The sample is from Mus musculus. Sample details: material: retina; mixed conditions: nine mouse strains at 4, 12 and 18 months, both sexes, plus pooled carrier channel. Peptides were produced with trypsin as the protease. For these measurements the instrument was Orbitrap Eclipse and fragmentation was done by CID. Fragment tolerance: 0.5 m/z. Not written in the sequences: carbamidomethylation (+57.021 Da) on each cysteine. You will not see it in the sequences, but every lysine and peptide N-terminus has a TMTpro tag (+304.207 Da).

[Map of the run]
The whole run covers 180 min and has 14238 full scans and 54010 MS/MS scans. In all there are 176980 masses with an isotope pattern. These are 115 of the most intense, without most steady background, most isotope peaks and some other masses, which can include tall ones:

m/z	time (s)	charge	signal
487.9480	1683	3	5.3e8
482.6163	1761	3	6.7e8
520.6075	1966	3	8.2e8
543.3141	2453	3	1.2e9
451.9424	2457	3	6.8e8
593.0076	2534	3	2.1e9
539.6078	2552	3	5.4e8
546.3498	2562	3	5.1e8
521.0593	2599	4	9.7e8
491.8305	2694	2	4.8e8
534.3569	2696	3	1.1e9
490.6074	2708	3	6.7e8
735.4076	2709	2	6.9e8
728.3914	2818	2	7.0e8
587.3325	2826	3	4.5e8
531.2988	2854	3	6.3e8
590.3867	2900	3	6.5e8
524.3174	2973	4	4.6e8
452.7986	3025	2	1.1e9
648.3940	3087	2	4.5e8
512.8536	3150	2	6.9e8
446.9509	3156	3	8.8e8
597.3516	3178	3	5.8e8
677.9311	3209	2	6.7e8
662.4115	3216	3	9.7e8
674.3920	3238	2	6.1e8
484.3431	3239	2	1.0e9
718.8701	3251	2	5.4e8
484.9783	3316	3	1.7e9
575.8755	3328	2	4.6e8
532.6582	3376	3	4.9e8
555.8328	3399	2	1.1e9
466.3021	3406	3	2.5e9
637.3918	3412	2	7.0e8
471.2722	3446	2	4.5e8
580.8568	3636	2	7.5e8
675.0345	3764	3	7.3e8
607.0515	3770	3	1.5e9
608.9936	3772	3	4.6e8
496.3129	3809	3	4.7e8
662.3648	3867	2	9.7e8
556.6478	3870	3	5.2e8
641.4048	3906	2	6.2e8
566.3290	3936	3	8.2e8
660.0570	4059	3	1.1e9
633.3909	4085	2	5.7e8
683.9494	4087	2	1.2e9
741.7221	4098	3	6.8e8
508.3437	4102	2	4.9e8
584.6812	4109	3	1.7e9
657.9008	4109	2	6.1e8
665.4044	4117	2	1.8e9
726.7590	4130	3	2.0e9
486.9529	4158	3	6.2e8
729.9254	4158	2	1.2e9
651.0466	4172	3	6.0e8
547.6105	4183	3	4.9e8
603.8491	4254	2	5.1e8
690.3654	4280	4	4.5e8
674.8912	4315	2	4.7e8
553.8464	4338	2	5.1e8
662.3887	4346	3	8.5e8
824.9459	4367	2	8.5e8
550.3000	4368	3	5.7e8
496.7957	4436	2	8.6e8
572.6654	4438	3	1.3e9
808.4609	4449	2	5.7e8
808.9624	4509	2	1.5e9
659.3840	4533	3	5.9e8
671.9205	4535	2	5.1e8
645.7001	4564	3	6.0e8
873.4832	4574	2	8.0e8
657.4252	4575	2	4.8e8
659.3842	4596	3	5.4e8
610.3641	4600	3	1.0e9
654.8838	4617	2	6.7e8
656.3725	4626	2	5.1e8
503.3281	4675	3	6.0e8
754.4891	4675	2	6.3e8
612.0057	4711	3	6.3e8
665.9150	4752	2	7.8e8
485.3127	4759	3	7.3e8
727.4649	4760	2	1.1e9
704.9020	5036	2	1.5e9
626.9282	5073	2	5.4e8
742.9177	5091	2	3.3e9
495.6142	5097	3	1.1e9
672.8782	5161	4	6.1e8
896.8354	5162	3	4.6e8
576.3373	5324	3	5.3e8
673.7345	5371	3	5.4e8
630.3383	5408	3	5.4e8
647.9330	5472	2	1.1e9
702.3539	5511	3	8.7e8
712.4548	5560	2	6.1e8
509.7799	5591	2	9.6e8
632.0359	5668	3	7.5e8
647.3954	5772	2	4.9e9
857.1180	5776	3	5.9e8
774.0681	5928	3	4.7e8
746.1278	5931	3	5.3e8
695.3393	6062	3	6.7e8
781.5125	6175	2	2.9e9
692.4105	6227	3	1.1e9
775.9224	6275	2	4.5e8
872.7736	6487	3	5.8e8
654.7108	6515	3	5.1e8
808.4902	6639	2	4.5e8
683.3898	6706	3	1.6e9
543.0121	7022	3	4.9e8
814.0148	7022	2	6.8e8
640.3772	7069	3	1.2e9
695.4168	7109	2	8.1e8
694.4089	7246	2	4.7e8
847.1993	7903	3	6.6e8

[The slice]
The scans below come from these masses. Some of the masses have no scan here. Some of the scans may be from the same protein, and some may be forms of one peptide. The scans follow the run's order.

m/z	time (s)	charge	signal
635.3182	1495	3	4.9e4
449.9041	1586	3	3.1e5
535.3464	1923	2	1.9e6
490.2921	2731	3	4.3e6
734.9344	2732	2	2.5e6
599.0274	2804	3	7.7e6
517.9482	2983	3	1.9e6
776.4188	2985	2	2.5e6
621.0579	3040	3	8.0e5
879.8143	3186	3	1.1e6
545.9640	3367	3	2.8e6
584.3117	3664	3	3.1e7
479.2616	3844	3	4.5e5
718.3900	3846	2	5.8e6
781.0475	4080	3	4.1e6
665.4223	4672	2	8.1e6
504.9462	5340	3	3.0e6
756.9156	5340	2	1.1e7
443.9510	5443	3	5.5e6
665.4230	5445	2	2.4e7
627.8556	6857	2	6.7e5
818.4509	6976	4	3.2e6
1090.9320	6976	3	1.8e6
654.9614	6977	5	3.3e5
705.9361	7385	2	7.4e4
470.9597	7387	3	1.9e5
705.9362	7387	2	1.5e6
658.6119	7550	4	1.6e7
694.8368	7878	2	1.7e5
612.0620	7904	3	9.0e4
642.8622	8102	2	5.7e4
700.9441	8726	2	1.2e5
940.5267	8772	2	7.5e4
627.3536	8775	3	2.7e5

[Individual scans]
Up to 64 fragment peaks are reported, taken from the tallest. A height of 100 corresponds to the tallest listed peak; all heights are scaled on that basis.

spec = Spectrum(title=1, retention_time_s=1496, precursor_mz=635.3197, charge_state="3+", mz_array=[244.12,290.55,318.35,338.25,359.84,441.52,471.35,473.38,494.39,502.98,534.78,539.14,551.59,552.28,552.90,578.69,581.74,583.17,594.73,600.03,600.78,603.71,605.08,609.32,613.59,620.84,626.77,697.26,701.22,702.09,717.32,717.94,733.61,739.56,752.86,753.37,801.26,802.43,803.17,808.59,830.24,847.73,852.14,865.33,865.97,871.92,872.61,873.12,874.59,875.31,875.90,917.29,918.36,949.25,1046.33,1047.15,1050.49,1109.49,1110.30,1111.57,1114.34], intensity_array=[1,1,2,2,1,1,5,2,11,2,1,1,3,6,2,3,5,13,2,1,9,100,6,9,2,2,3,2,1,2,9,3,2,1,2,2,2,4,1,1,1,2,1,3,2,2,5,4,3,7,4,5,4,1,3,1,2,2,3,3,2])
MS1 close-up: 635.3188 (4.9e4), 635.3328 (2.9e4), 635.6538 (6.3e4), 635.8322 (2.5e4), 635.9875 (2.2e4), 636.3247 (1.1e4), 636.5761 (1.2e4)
Proposed peptide: REQPGDDTTEAPQR, confident, 99%
Peak labels:
471.35 y4
802.43 y7
917.29 y8
872.61 b5
494.39 b6^2
717.32 b10^2
583.17 y5-NH3
918.36 y8 M+1

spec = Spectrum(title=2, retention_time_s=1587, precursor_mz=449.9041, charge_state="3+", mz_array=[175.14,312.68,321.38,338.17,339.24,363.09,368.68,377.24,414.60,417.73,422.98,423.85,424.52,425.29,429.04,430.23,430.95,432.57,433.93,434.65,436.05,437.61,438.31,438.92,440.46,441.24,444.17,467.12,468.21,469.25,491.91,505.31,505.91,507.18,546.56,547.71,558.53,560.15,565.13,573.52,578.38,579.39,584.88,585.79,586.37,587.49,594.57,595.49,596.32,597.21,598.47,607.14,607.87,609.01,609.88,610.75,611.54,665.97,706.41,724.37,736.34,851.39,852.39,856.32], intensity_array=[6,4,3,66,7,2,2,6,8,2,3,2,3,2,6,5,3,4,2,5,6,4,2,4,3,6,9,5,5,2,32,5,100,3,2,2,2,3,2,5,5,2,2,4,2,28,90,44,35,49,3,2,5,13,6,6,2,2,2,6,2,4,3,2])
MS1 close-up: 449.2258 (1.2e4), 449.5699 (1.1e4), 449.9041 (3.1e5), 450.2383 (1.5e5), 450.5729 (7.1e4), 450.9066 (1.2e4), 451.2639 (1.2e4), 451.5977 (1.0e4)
Proposed peptide: YREQEYR, confident, 99%
Peak labels:
175.14 y1
338.17 y2
724.37 y5
468.21 b1
505.91 b5^2
587.49 b6^2
444.17 precursor-H2O^3
469.25 b1 M+1

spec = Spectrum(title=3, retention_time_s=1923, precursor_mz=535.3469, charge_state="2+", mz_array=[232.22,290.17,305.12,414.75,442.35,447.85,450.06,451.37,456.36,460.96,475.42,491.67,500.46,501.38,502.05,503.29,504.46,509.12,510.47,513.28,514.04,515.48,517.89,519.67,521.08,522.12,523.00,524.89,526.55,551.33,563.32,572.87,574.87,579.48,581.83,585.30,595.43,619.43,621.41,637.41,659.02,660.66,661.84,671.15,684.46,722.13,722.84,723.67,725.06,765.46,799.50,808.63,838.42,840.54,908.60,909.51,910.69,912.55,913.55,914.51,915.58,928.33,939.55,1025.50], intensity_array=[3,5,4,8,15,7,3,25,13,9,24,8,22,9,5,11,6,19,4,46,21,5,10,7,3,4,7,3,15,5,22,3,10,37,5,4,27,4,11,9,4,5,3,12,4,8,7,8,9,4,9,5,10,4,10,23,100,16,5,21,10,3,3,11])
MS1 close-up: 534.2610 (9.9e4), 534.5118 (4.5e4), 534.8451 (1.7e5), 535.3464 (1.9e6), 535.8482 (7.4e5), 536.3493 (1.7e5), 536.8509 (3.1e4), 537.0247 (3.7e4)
Proposed peptide: unknown

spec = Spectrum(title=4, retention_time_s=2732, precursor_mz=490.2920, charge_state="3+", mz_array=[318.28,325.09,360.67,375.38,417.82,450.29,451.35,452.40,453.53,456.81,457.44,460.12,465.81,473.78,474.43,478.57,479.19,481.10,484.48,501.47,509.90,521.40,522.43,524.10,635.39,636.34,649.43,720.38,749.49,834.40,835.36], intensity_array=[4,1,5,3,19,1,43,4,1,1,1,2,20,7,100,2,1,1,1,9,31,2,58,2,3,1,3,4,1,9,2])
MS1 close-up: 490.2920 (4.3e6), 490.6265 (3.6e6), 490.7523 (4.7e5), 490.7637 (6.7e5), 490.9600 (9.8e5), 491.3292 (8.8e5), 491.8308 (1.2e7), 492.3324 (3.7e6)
Proposed peptide: SQEANLAK, confident, 99%
Peak labels:
451.35 y1
522.43 y2
635.39 y3
318.28 y3^2
749.49 y4
375.38 y4^2
649.43 b3
720.38 b4
360.67 b4^2
834.40 b5
417.82 b5^2
474.43 b6^2
509.90 b7^2
452.40 y1 M+1
636.34 y3 M+1
835.36 b5 M+1

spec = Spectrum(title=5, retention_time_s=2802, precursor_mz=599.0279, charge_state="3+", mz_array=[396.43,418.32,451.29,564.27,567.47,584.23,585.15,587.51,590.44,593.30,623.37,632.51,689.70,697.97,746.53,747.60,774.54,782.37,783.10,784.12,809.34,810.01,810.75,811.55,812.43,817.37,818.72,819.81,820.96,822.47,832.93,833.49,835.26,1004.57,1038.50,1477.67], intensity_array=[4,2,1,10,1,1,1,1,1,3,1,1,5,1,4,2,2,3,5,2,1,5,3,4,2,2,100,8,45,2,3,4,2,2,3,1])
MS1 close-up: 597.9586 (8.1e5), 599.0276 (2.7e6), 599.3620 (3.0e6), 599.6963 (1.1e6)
Proposed peptide: INTNQEALKR, probable, 85%
Peak labels:
396.43 y4^2
689.70 y9^2
1004.57 b6
593.30 precursor-H2O^3

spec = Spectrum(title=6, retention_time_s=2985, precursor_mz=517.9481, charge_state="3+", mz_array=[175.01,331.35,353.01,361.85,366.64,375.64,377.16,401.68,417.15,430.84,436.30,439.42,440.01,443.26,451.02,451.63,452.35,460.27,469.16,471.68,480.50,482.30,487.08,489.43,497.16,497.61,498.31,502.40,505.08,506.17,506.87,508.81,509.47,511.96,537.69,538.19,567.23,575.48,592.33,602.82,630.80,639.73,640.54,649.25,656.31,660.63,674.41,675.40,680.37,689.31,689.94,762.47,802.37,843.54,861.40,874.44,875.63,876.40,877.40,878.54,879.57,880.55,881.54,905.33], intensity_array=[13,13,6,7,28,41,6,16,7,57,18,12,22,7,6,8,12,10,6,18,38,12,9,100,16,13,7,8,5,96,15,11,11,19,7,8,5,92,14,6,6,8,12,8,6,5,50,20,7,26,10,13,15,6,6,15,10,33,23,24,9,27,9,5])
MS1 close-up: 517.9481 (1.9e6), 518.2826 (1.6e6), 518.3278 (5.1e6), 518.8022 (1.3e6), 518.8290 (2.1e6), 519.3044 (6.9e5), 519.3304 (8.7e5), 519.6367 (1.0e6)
Proposed peptide: SLSGTQVDEGVR, confident, 99%
Peak labels:
175.01 y1
331.35 y3
460.27 y4
575.48 y5
674.41 y6
802.37 y7
401.68 y7^2
452.35 y8^2
592.33 b3
649.25 b4
878.54 b6
440.01 b6^2
489.43 b7^2
689.31 b11^2
430.84 b6-H2O^2
680.37 b11-H2O^2
480.50 b7-H2O^2 or y9^2
675.40 y6 M+1
879.57 b6 M+1

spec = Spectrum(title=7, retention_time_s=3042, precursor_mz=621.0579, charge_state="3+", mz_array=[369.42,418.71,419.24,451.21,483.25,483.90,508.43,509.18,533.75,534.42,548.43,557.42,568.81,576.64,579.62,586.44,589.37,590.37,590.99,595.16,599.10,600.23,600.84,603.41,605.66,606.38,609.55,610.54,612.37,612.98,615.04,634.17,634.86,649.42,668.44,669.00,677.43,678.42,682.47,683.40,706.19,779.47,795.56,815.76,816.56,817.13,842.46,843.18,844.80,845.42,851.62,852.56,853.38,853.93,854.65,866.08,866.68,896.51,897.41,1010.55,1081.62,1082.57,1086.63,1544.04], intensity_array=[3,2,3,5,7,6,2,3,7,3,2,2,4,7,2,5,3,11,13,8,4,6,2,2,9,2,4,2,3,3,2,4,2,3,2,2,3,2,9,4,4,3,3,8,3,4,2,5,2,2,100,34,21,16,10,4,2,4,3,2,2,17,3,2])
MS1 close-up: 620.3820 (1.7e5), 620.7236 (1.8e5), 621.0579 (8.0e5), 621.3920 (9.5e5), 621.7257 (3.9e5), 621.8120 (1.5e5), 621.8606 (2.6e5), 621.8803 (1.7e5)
Proposed peptide: KVETISSGK, probable, 90%
Peak labels:
451.21 y1
595.16 y3
682.47 y4
795.56 y5
896.51 y6
369.42 b1^2
483.25 b3^2
533.75 b4^2
590.37 b5^2
677.43 b7^2
683.40 y4 M+1

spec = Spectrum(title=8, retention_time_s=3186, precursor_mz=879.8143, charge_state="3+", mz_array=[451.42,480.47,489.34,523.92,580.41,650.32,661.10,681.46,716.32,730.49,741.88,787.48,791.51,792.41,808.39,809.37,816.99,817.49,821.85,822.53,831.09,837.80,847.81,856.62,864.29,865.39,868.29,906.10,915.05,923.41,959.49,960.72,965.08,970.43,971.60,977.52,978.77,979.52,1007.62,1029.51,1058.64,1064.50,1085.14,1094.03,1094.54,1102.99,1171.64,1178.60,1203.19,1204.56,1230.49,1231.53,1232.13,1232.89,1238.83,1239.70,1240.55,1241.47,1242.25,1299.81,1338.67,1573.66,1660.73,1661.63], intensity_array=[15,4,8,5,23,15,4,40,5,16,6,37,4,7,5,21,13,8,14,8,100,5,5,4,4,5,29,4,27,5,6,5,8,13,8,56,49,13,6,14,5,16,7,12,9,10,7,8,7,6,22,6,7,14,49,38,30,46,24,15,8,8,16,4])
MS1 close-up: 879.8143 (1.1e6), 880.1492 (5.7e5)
Proposed peptide: QRPLTASLQCNSPAQTEK, confident, 99%
Peak labels:
451.42 y1
580.41 y2
681.46 y3
809.37 y4
977.52 y6
489.34 y6^2
1064.50 y7
1178.60 y8
1338.67 y9
1102.99 y17^2
1058.64 b7
1171.64 b8
1299.81 b9
650.32 b9^2
730.49 b10^2
1573.66 b11
787.48 b11^2
1660.73 b12
831.09 b12^2
915.05 b14^2
1029.51 b16^2
791.51 y4-H2O
792.41 y4-NH3
959.49 y6-H2O
821.85 b12-H2O^2
906.10 b14-H2O^2
1085.14 b17-H2O^2
970.43 b15-H2O^2 or b15-NH3^2
1094.03 b17^2 or y17-H2O^2
1661.63 b12 M+1

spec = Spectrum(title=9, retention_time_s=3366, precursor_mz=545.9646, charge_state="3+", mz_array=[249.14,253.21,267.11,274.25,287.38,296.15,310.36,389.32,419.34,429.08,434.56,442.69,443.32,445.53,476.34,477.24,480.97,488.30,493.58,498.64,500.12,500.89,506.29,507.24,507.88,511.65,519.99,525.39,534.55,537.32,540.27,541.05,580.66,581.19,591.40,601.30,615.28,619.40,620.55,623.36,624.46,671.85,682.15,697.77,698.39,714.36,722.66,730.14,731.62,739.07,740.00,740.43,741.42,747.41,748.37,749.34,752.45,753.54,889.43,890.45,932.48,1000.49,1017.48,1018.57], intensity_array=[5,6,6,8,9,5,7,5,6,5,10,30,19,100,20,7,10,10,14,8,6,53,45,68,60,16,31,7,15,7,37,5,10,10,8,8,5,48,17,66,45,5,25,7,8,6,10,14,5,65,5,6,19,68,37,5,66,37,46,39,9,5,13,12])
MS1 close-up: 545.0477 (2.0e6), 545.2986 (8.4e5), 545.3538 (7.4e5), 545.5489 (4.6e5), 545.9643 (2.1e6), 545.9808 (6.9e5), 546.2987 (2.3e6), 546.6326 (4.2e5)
Proposed peptide: NSIQHEFSLTR, confident, 99%
Peak labels:
389.32 y3
476.34 y4
623.36 y5
752.45 y6
889.43 y7
445.53 y7^2
1017.48 y8
419.34 b1
506.29 b2
619.40 b3
747.41 b4
442.69 b5^2
507.24 b6^2
581.19 b7^2
731.62 b10^2
1000.49 y8-NH3
488.30 b2-H2O
671.85 b9-H2O^2
591.40 a3
601.30 b3-H2O or y10-NH3^2
540.27 precursor-H2O^3
477.24 y4 M+1
620.55 b3 M+1
748.37 b4 M+1
753.54 y6 M+1

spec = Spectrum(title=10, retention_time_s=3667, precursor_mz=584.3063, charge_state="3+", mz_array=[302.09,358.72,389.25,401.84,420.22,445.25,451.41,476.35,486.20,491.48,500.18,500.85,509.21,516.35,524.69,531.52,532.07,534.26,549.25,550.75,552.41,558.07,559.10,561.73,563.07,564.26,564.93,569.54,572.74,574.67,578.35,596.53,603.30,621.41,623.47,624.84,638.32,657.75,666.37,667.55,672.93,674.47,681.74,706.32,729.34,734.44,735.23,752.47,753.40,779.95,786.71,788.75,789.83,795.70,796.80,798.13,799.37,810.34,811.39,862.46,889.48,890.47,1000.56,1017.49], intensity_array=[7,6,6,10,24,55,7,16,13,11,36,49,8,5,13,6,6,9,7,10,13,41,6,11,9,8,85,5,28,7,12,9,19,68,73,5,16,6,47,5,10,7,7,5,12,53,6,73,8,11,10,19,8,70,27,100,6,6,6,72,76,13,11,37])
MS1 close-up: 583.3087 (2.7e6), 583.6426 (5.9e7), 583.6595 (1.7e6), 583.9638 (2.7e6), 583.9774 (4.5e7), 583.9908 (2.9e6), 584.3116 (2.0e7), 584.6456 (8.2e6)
Compared with scan 9, this peptide measures about 115.03 Da heavier. Shared peaks include scan 9's y3, y4, y5, y6, y7, y7^2 and y8. Shifted by that mass, divided by the ion's charge: scan 9's b1 to 534.26 (b2 here), b2 to 621.41 (b3 here), b3 to 734.44 (b4 here), b4 to 862.46 (b5 here), b5^2 to 500.18 (b6^2 here).
Proposed peptide: DNSIQHEFSLTR, confident, 99%
Peak labels:
389.25 y3
476.35 y4
623.47 y5
752.47 y6
889.48 y7
445.25 y7^2
1017.49 y8
509.21 y8^2
666.37 y11^2
420.22 b1
534.26 b2
621.41 b3
734.44 b4
862.46 b5
500.18 b6^2
564.93 b7^2
638.32 b8^2
788.75 b11^2
1000.56 y8-NH3
516.35 b2-H2O
603.30 b3-H2O
491.48 b6-H2O^2
672.93 b9-H2O^2
779.95 b11-H2O^2
578.35 precursor-H2O^3
753.40 y6 M+1
890.47 y7 M+1

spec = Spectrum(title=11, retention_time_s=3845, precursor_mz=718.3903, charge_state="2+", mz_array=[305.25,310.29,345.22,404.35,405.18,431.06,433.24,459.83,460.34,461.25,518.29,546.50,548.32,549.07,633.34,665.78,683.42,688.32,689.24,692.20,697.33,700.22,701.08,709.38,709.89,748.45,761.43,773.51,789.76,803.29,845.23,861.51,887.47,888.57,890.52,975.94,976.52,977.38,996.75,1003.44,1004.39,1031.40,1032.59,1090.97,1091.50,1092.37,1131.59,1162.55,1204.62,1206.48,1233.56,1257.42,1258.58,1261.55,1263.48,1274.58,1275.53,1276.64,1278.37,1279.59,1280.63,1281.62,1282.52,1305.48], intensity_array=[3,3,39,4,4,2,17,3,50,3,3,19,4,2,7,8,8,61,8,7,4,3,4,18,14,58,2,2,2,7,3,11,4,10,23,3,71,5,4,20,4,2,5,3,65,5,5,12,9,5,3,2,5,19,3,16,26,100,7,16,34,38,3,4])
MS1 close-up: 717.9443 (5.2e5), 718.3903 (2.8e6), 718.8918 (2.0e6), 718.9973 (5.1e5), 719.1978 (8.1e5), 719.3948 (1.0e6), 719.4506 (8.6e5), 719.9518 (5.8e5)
Proposed peptide: QISDIDDAVR, confident, 99%
Peak labels:
345.22 y3
460.34 y4
688.32 y6
803.29 y7
890.52 y8
1003.44 y9
433.24 b1
546.50 b2
633.34 b3
748.45 b4
861.51 b5
976.52 b6
1091.50 b7
1162.55 b8
1261.55 b9
405.18 a1
518.29 a2
709.38 precursor-H2O^2
461.25 y4 M+1
689.24 y6 M+1
977.38 b6 M+1
1004.39 y9 M+1
1092.37 b7 M+1

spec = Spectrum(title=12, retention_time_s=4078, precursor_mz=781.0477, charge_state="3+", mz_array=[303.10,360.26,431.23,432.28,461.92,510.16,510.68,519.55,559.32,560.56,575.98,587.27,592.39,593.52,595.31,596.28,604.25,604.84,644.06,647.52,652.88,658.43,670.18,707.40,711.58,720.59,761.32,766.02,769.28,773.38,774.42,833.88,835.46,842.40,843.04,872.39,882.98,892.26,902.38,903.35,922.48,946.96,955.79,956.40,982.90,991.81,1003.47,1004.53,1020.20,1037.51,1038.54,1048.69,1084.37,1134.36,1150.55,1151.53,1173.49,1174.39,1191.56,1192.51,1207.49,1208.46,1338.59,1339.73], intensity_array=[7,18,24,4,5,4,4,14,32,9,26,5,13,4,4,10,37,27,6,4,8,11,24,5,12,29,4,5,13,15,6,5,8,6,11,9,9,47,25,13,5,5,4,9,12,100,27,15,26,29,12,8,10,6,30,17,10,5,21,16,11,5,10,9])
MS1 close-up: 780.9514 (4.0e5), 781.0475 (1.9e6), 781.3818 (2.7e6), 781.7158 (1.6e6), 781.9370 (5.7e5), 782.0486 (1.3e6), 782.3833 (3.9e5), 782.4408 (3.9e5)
Proposed peptide: SSIDQSDIGMTEDVQAGGAR, confident, 99%
Peak labels:
303.10 y3
360.26 y4
431.23 y5
559.32 y6
658.43 y7
773.38 y8
902.38 y9
1003.47 y10
1191.56 y12
596.28 y12^2
652.88 y13^2
592.39 b3
707.40 b4
835.46 b5
922.48 b6
1037.51 b7
1150.55 b8
575.98 b8^2
1207.49 b9
604.25 b9^2
1338.59 b10
670.18 b10^2
720.59 b11^2
842.40 b13^2
892.26 b14^2
956.40 b15^2
991.81 b16^2
1020.20 b17^2
1048.69 b18^2
1084.37 b19^2
1173.49 y12-H2O
587.27 y12-H2O^2
711.58 b11-H2O^2
882.98 b14-H2O^2
946.96 b15-H2O^2
432.28 y5 M+1
593.52 b3 M+1
774.42 y8 M+1
903.35 y9 M+1
1004.53 y10 M+1
1038.54 b7 M+1
1151.53 b8 M+1
1174.39 y12-H2O M+1
1192.51 y12 M+1
1208.46 b9 M+1
1339.73 b10 M+1

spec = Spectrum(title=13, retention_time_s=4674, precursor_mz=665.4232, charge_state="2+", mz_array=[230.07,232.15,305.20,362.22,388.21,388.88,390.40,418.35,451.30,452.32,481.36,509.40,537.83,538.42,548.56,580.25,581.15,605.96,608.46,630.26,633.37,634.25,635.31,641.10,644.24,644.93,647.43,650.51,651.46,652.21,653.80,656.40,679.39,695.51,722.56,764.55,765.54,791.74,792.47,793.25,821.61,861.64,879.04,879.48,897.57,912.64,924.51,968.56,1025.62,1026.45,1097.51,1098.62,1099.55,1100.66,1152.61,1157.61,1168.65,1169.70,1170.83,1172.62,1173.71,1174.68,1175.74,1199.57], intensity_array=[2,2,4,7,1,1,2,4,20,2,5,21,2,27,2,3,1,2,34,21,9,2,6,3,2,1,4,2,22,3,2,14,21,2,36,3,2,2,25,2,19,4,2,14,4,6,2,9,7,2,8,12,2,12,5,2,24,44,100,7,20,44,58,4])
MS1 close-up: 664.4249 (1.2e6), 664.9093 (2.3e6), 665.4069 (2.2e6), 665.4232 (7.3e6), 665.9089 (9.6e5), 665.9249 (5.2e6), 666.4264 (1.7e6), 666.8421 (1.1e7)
Proposed peptide: FLLGGSK, probable, 90%
Peak labels:
451.30 y1
538.42 y2
792.47 b5
879.48 b6
635.31 y4-NH3
650.51 a3
764.55 a5
656.40 precursor-H2O^2

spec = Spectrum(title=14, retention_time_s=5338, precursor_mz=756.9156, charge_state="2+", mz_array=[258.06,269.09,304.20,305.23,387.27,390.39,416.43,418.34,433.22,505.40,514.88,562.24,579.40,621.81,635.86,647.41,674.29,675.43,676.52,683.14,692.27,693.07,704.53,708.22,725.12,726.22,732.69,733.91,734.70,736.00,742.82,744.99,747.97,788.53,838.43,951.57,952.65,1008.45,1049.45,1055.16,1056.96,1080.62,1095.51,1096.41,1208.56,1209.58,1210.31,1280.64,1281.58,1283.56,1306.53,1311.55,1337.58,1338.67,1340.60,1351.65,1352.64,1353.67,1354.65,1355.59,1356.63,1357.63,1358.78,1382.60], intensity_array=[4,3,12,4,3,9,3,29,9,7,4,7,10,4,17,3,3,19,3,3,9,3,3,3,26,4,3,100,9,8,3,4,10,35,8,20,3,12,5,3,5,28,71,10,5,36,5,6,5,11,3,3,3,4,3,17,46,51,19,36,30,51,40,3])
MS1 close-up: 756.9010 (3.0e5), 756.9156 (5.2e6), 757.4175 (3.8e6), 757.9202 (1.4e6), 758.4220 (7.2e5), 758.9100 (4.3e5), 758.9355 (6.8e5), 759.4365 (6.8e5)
Proposed peptide: ISGLYEEIER, probable, 95%
Peak labels:
304.20 y2
951.57 y7
1008.45 y8
1095.51 y9
418.34 b1
505.40 b2
562.24 b3
675.43 b4
1209.58 b8
1338.67 b9
390.39 a1
647.41 a4
747.97 precursor-H2O^2
676.52 b4 M+1
952.65 y7 M+1
1096.41 y9 M+1

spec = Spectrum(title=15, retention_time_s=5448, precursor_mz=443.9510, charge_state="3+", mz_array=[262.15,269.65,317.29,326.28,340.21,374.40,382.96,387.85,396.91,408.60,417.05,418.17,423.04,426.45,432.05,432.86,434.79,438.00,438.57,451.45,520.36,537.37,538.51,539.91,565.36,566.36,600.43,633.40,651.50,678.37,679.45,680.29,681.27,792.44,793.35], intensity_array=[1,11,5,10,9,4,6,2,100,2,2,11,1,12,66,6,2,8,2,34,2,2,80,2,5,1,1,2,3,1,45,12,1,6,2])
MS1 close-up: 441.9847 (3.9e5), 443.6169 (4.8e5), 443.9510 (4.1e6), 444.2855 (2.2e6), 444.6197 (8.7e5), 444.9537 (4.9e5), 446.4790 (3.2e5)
The same neutral mass as scan 13, at another charge, but 13 min later. The peaks in common include scan 13's b5, y1 and y2.
Proposed peptide: FLLGGSK, probable, 90%
Peak labels:
451.45 y1
538.51 y2
269.65 y2^2
565.36 b2
792.44 b5
396.91 b5^2
520.36 y2-H2O
374.40 y5-H2O^2
387.85 b5-H2O^2
438.00 precursor-H2O^3
566.36 b2 M+1
793.35 b5 M+1

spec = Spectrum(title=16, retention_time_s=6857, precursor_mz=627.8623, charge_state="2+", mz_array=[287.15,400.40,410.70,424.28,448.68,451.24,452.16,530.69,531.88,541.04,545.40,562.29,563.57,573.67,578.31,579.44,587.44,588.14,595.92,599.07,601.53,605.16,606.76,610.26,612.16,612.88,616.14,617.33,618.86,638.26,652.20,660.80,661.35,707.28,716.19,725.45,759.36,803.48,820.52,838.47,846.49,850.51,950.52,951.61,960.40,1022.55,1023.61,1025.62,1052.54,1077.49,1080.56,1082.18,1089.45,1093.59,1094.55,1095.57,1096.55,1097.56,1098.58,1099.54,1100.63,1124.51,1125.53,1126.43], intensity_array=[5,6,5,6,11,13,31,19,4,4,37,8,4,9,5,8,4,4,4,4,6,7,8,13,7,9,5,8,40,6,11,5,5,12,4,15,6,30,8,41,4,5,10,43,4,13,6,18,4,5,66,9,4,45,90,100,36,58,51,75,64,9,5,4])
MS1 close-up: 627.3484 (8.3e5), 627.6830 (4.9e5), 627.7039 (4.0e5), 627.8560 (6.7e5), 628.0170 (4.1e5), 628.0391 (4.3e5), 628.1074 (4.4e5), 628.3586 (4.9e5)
Proposed peptide: FWSLLER, confident, 99%
Peak labels:
617.33 y5
803.48 y6
638.26 b2
725.45 b3
838.47 b4
951.61 b5
1080.56 b6
287.15 y2-NH3
707.28 b3-H2O
820.52 b4-H2O
424.28 a1
610.26 a2
618.86 precursor-H2O^2

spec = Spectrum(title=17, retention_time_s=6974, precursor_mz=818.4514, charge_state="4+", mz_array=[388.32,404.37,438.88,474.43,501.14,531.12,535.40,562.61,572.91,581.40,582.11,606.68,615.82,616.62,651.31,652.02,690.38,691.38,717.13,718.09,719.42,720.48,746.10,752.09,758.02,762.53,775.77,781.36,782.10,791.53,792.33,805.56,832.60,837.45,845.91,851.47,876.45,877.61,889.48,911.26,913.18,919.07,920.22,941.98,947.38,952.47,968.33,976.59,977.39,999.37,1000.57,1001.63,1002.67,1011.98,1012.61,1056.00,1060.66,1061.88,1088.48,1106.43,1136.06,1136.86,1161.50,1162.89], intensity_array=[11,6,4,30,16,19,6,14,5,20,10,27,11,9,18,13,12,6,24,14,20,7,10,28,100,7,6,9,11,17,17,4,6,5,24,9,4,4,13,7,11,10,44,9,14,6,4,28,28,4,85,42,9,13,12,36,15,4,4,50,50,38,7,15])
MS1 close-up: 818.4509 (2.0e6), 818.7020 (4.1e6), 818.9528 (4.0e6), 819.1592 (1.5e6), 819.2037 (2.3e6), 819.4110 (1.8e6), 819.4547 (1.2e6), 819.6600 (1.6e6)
Proposed peptide: VWTANALTSADFQEKPAIIASCLR, confident, 99%
Peak labels:
535.40 y4
719.42 y6
832.60 y7
1000.57 y9
717.13 y10^2
845.91 y12^2
919.07 y13^2
976.59 y14^2
1011.98 y15^2
1056.00 y16^2
1106.43 y17^2
1162.89 y18^2
404.37 b1
762.53 b4
876.45 b5
947.38 b6
474.43 b6^2
1060.66 b7
1161.50 b8
791.53 b12^2
920.22 b14^2
1136.06 b15^2
720.48 y6 M+1
1001.63 y9 M+1

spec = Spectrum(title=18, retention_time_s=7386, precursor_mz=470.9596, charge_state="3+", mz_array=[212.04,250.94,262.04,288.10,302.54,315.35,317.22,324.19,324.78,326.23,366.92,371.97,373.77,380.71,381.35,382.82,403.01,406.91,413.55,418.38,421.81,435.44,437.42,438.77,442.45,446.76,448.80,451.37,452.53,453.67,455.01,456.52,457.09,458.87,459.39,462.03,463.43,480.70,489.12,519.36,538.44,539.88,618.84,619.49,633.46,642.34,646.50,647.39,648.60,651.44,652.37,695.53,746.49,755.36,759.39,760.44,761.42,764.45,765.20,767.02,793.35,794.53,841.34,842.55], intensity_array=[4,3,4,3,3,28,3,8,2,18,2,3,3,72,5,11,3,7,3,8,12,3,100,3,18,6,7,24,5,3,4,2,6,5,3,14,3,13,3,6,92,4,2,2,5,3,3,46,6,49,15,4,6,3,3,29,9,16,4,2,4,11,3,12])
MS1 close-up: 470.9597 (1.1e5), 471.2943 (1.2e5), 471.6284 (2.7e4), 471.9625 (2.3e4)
Proposed peptide: LTQILSYLR, confident, 99%
Peak labels:
288.10 y2
451.37 y3
538.44 y4
651.44 y5
326.23 y5^2
764.45 y6
382.82 y6^2
418.38 b1
519.36 b2
647.39 b3
760.44 b4
380.71 b4^2
437.42 b5^2
480.70 b6^2
452.53 y3 M+1
652.37 y5 M+1
761.42 b4 M+1

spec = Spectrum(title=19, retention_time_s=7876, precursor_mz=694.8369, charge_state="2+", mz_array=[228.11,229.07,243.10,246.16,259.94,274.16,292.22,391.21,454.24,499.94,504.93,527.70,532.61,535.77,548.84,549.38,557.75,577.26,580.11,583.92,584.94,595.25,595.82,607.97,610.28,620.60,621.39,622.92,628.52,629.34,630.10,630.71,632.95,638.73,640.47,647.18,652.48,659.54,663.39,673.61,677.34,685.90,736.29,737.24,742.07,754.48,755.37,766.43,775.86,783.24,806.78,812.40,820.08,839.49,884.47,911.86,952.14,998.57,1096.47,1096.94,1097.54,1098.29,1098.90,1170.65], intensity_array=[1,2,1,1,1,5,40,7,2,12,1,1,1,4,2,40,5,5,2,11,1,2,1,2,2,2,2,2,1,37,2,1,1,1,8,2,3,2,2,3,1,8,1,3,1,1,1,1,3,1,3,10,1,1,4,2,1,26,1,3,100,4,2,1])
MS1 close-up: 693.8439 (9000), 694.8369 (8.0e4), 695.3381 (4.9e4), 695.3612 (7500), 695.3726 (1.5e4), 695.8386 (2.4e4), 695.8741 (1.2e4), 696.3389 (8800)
Proposed peptide: AEFCWVCL, confident, 99%
Peak labels:
292.22 y2
391.21 y3
577.26 y4
737.24 y5
884.47 y6
652.48 b3
812.40 b4
998.57 b5
1097.54 b6
274.16 y2-H2O
685.90 precursor-H2O^2

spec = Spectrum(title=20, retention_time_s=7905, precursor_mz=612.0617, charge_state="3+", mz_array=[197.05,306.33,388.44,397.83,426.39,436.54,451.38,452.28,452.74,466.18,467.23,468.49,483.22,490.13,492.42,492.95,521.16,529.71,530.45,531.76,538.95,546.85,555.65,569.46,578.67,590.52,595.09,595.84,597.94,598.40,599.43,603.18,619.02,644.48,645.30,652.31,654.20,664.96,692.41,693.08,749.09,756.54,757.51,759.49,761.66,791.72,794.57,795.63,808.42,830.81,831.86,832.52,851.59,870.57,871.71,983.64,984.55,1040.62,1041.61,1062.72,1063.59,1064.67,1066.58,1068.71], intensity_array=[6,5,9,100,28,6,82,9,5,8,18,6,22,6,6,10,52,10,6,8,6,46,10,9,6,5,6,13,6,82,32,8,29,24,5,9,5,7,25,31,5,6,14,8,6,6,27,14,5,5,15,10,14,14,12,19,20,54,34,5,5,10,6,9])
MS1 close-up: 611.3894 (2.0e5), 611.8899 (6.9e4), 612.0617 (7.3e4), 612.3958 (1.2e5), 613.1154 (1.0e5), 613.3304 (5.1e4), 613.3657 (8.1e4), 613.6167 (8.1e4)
Proposed peptide: LILPELGPVFK, confident, 99%
Peak labels:
451.38 y1
598.40 y2
794.57 y4
397.83 y4^2
851.59 y5
426.39 y5^2
595.84 y8^2
652.31 y9^2
644.48 b3
870.57 b5
983.64 b6
492.42 b6^2
1040.62 b7
521.16 b7^2
569.46 b8^2
619.02 b9^2
692.41 b10^2
483.22 y6^2 or b6-H2O^2
452.28 y1 M+1
599.43 y2 M+1
645.30 b3 M+1
795.63 y4 M+1
1041.61 b7 M+1

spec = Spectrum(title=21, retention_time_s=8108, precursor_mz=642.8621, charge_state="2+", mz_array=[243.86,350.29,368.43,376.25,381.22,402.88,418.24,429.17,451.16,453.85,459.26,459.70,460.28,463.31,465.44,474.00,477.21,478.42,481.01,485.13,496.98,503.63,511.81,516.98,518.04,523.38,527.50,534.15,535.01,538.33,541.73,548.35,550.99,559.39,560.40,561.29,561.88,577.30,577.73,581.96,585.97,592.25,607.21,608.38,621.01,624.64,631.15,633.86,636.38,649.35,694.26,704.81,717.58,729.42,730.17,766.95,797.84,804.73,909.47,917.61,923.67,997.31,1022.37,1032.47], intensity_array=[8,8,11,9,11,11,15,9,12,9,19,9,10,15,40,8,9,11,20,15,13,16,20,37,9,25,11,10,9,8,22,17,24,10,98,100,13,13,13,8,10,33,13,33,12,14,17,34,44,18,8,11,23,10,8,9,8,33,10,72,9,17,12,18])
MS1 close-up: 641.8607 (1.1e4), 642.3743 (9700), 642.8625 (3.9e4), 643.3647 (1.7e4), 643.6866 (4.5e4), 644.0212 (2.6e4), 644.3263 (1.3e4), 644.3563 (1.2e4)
Proposed peptide: AFIPAIDSF, confident, 99%
Peak labels:
649.35 y6
909.47 y8
376.25 b1
523.38 b2
636.38 b3
804.73 b5
917.61 b6
1032.47 b7
350.29 y3-H2O
608.38 a3
633.86 precursor-H2O^2

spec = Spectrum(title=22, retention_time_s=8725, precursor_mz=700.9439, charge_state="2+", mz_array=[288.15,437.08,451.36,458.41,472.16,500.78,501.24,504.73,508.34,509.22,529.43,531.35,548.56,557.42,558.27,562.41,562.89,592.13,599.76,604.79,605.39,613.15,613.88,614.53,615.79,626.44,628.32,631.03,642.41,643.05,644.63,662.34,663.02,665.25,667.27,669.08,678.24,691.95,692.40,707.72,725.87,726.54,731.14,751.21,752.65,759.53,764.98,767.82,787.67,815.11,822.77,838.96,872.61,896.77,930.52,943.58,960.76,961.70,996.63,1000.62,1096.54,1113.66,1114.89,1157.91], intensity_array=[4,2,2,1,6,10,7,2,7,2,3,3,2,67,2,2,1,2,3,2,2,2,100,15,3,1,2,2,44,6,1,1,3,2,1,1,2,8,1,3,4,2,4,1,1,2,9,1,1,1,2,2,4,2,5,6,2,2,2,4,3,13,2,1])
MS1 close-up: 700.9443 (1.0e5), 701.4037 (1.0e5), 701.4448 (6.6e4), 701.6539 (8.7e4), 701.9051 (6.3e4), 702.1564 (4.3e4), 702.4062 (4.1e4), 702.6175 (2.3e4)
Proposed peptide: LINGGIAGLIGV, confident, 99%
Peak labels:
288.15 y3
529.43 y6
642.41 y7
531.35 b2
872.61 b6
943.58 b7
1000.62 b8
1113.66 b9
628.32 b3-NH3
691.95 precursor-H2O^2

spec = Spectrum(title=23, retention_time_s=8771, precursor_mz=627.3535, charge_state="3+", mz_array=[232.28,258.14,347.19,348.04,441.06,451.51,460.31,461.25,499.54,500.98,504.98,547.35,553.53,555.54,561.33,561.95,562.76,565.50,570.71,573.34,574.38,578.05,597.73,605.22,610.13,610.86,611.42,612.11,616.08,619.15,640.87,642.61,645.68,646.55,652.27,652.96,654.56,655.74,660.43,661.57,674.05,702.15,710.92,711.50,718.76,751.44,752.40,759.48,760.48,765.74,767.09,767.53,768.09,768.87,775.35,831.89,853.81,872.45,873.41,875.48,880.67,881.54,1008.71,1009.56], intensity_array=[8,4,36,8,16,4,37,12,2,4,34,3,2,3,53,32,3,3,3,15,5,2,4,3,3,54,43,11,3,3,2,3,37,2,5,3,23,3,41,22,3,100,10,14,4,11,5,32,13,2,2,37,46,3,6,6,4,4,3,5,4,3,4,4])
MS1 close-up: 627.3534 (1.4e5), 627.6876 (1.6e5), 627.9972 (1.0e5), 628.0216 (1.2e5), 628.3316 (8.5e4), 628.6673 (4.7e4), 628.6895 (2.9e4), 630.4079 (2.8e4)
Proposed peptide: FAEVEQLVSLLN[Deamidated]GR, probable, 95%
Peak labels:
232.28 y2
347.19 y3
460.31 y4
573.34 y5
660.43 y6
759.48 y7
500.98 y9^2
565.50 y10^2
751.44 b4
441.06 b5^2
1008.71 b6
504.98 b6^2
561.33 b7^2
610.86 b8^2
654.56 b9^2
710.92 b10^2
767.53 b11^2
645.68 b9-H2O^2
702.15 b10-H2O^2
461.25 y4 M+1
574.38 y5 M+1
661.57 y6 M+1
752.40 b4 M+1
760.48 y7 M+1

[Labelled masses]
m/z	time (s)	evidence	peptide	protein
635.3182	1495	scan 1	REQPGDDTTEAPQR	Os9
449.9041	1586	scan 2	YREQEYR	Ppig
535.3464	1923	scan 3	not assigned	-
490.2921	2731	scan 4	SQEANLAK	Ebpl
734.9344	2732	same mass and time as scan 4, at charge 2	SQEANLAK	Ebpl
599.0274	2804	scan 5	INTNQEALKR	Atp6v0a1
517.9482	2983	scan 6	SLSGTQVDEGVR	Dpysl3
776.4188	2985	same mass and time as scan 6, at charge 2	SLSGTQVDEGVR	Dpysl3
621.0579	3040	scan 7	KVETISSGK	Gprin1
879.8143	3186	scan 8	QRPLTASLQCNSPAQTEK	Cggbp1
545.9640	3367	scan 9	NSIQHEFSLTR	Thy1
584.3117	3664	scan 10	DNSIQHEFSLTR	Thy1
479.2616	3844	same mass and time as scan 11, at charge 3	QISDIDDAVR	Sub1
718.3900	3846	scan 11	QISDIDDAVR	Sub1
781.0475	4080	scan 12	SSIDQSDIGMTEDVQAGGAR	Abca8a
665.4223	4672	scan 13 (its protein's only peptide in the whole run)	FLLGGSK	Garre1 (rests on one peptide)
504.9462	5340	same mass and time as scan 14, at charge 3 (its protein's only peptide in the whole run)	ISGLYEEIER	Atp8b4 (rests on one peptide)
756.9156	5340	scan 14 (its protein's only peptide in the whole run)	ISGLYEEIER	Atp8b4 (rests on one peptide)
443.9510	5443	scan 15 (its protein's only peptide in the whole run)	FLLGGSK	Garre1 (rests on one peptide)
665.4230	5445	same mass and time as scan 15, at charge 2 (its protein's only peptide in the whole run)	FLLGGSK	Garre1 (rests on one peptide)
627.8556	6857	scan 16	FWSLLER	Engase
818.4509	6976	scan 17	VWTANALTSADFQEKPAIIASCLR	Abca8a
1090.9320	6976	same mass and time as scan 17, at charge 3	VWTANALTSADFQEKPAIIASCLR	Abca8a
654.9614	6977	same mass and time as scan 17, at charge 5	VWTANALTSADFQEKPAIIASCLR	Abca8a
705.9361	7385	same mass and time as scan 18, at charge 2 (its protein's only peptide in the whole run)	LTQILSYLR	Ik (rests on one peptide)
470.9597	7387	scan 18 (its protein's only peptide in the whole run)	LTQILSYLR	Ik (rests on one peptide)
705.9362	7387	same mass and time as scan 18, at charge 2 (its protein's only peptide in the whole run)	LTQILSYLR	Ik (rests on one peptide)
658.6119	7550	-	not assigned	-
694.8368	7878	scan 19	AEFCWVCL	Arih1
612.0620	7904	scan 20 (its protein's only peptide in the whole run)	LILPELGPVFK	Scyl2 (rests on one peptide)
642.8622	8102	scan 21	AFIPAIDSF	Eftud2
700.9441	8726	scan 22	LINGGIAGLIGV	Slc25a22
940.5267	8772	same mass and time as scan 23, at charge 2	FAEVEQLVSLLN[Deamidated]GR	Abca8a
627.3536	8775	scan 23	FAEVEQLVSLLN[Deamidated]GR	Abca8a

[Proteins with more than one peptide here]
- Scans 9 and 10: 2 peptides of Thy-1 membrane glycoprotein (Thy1, P01831). These scans cover residues 46-57 of its 162 residues.
- Scans 12, 17 and 23: 3 peptides of ABC-type organic anion transporter ABCA8A (Abca8a, Q8K442). These scans cover residues 792-811, 816-829 and 1262-1285 of its 1620 residues.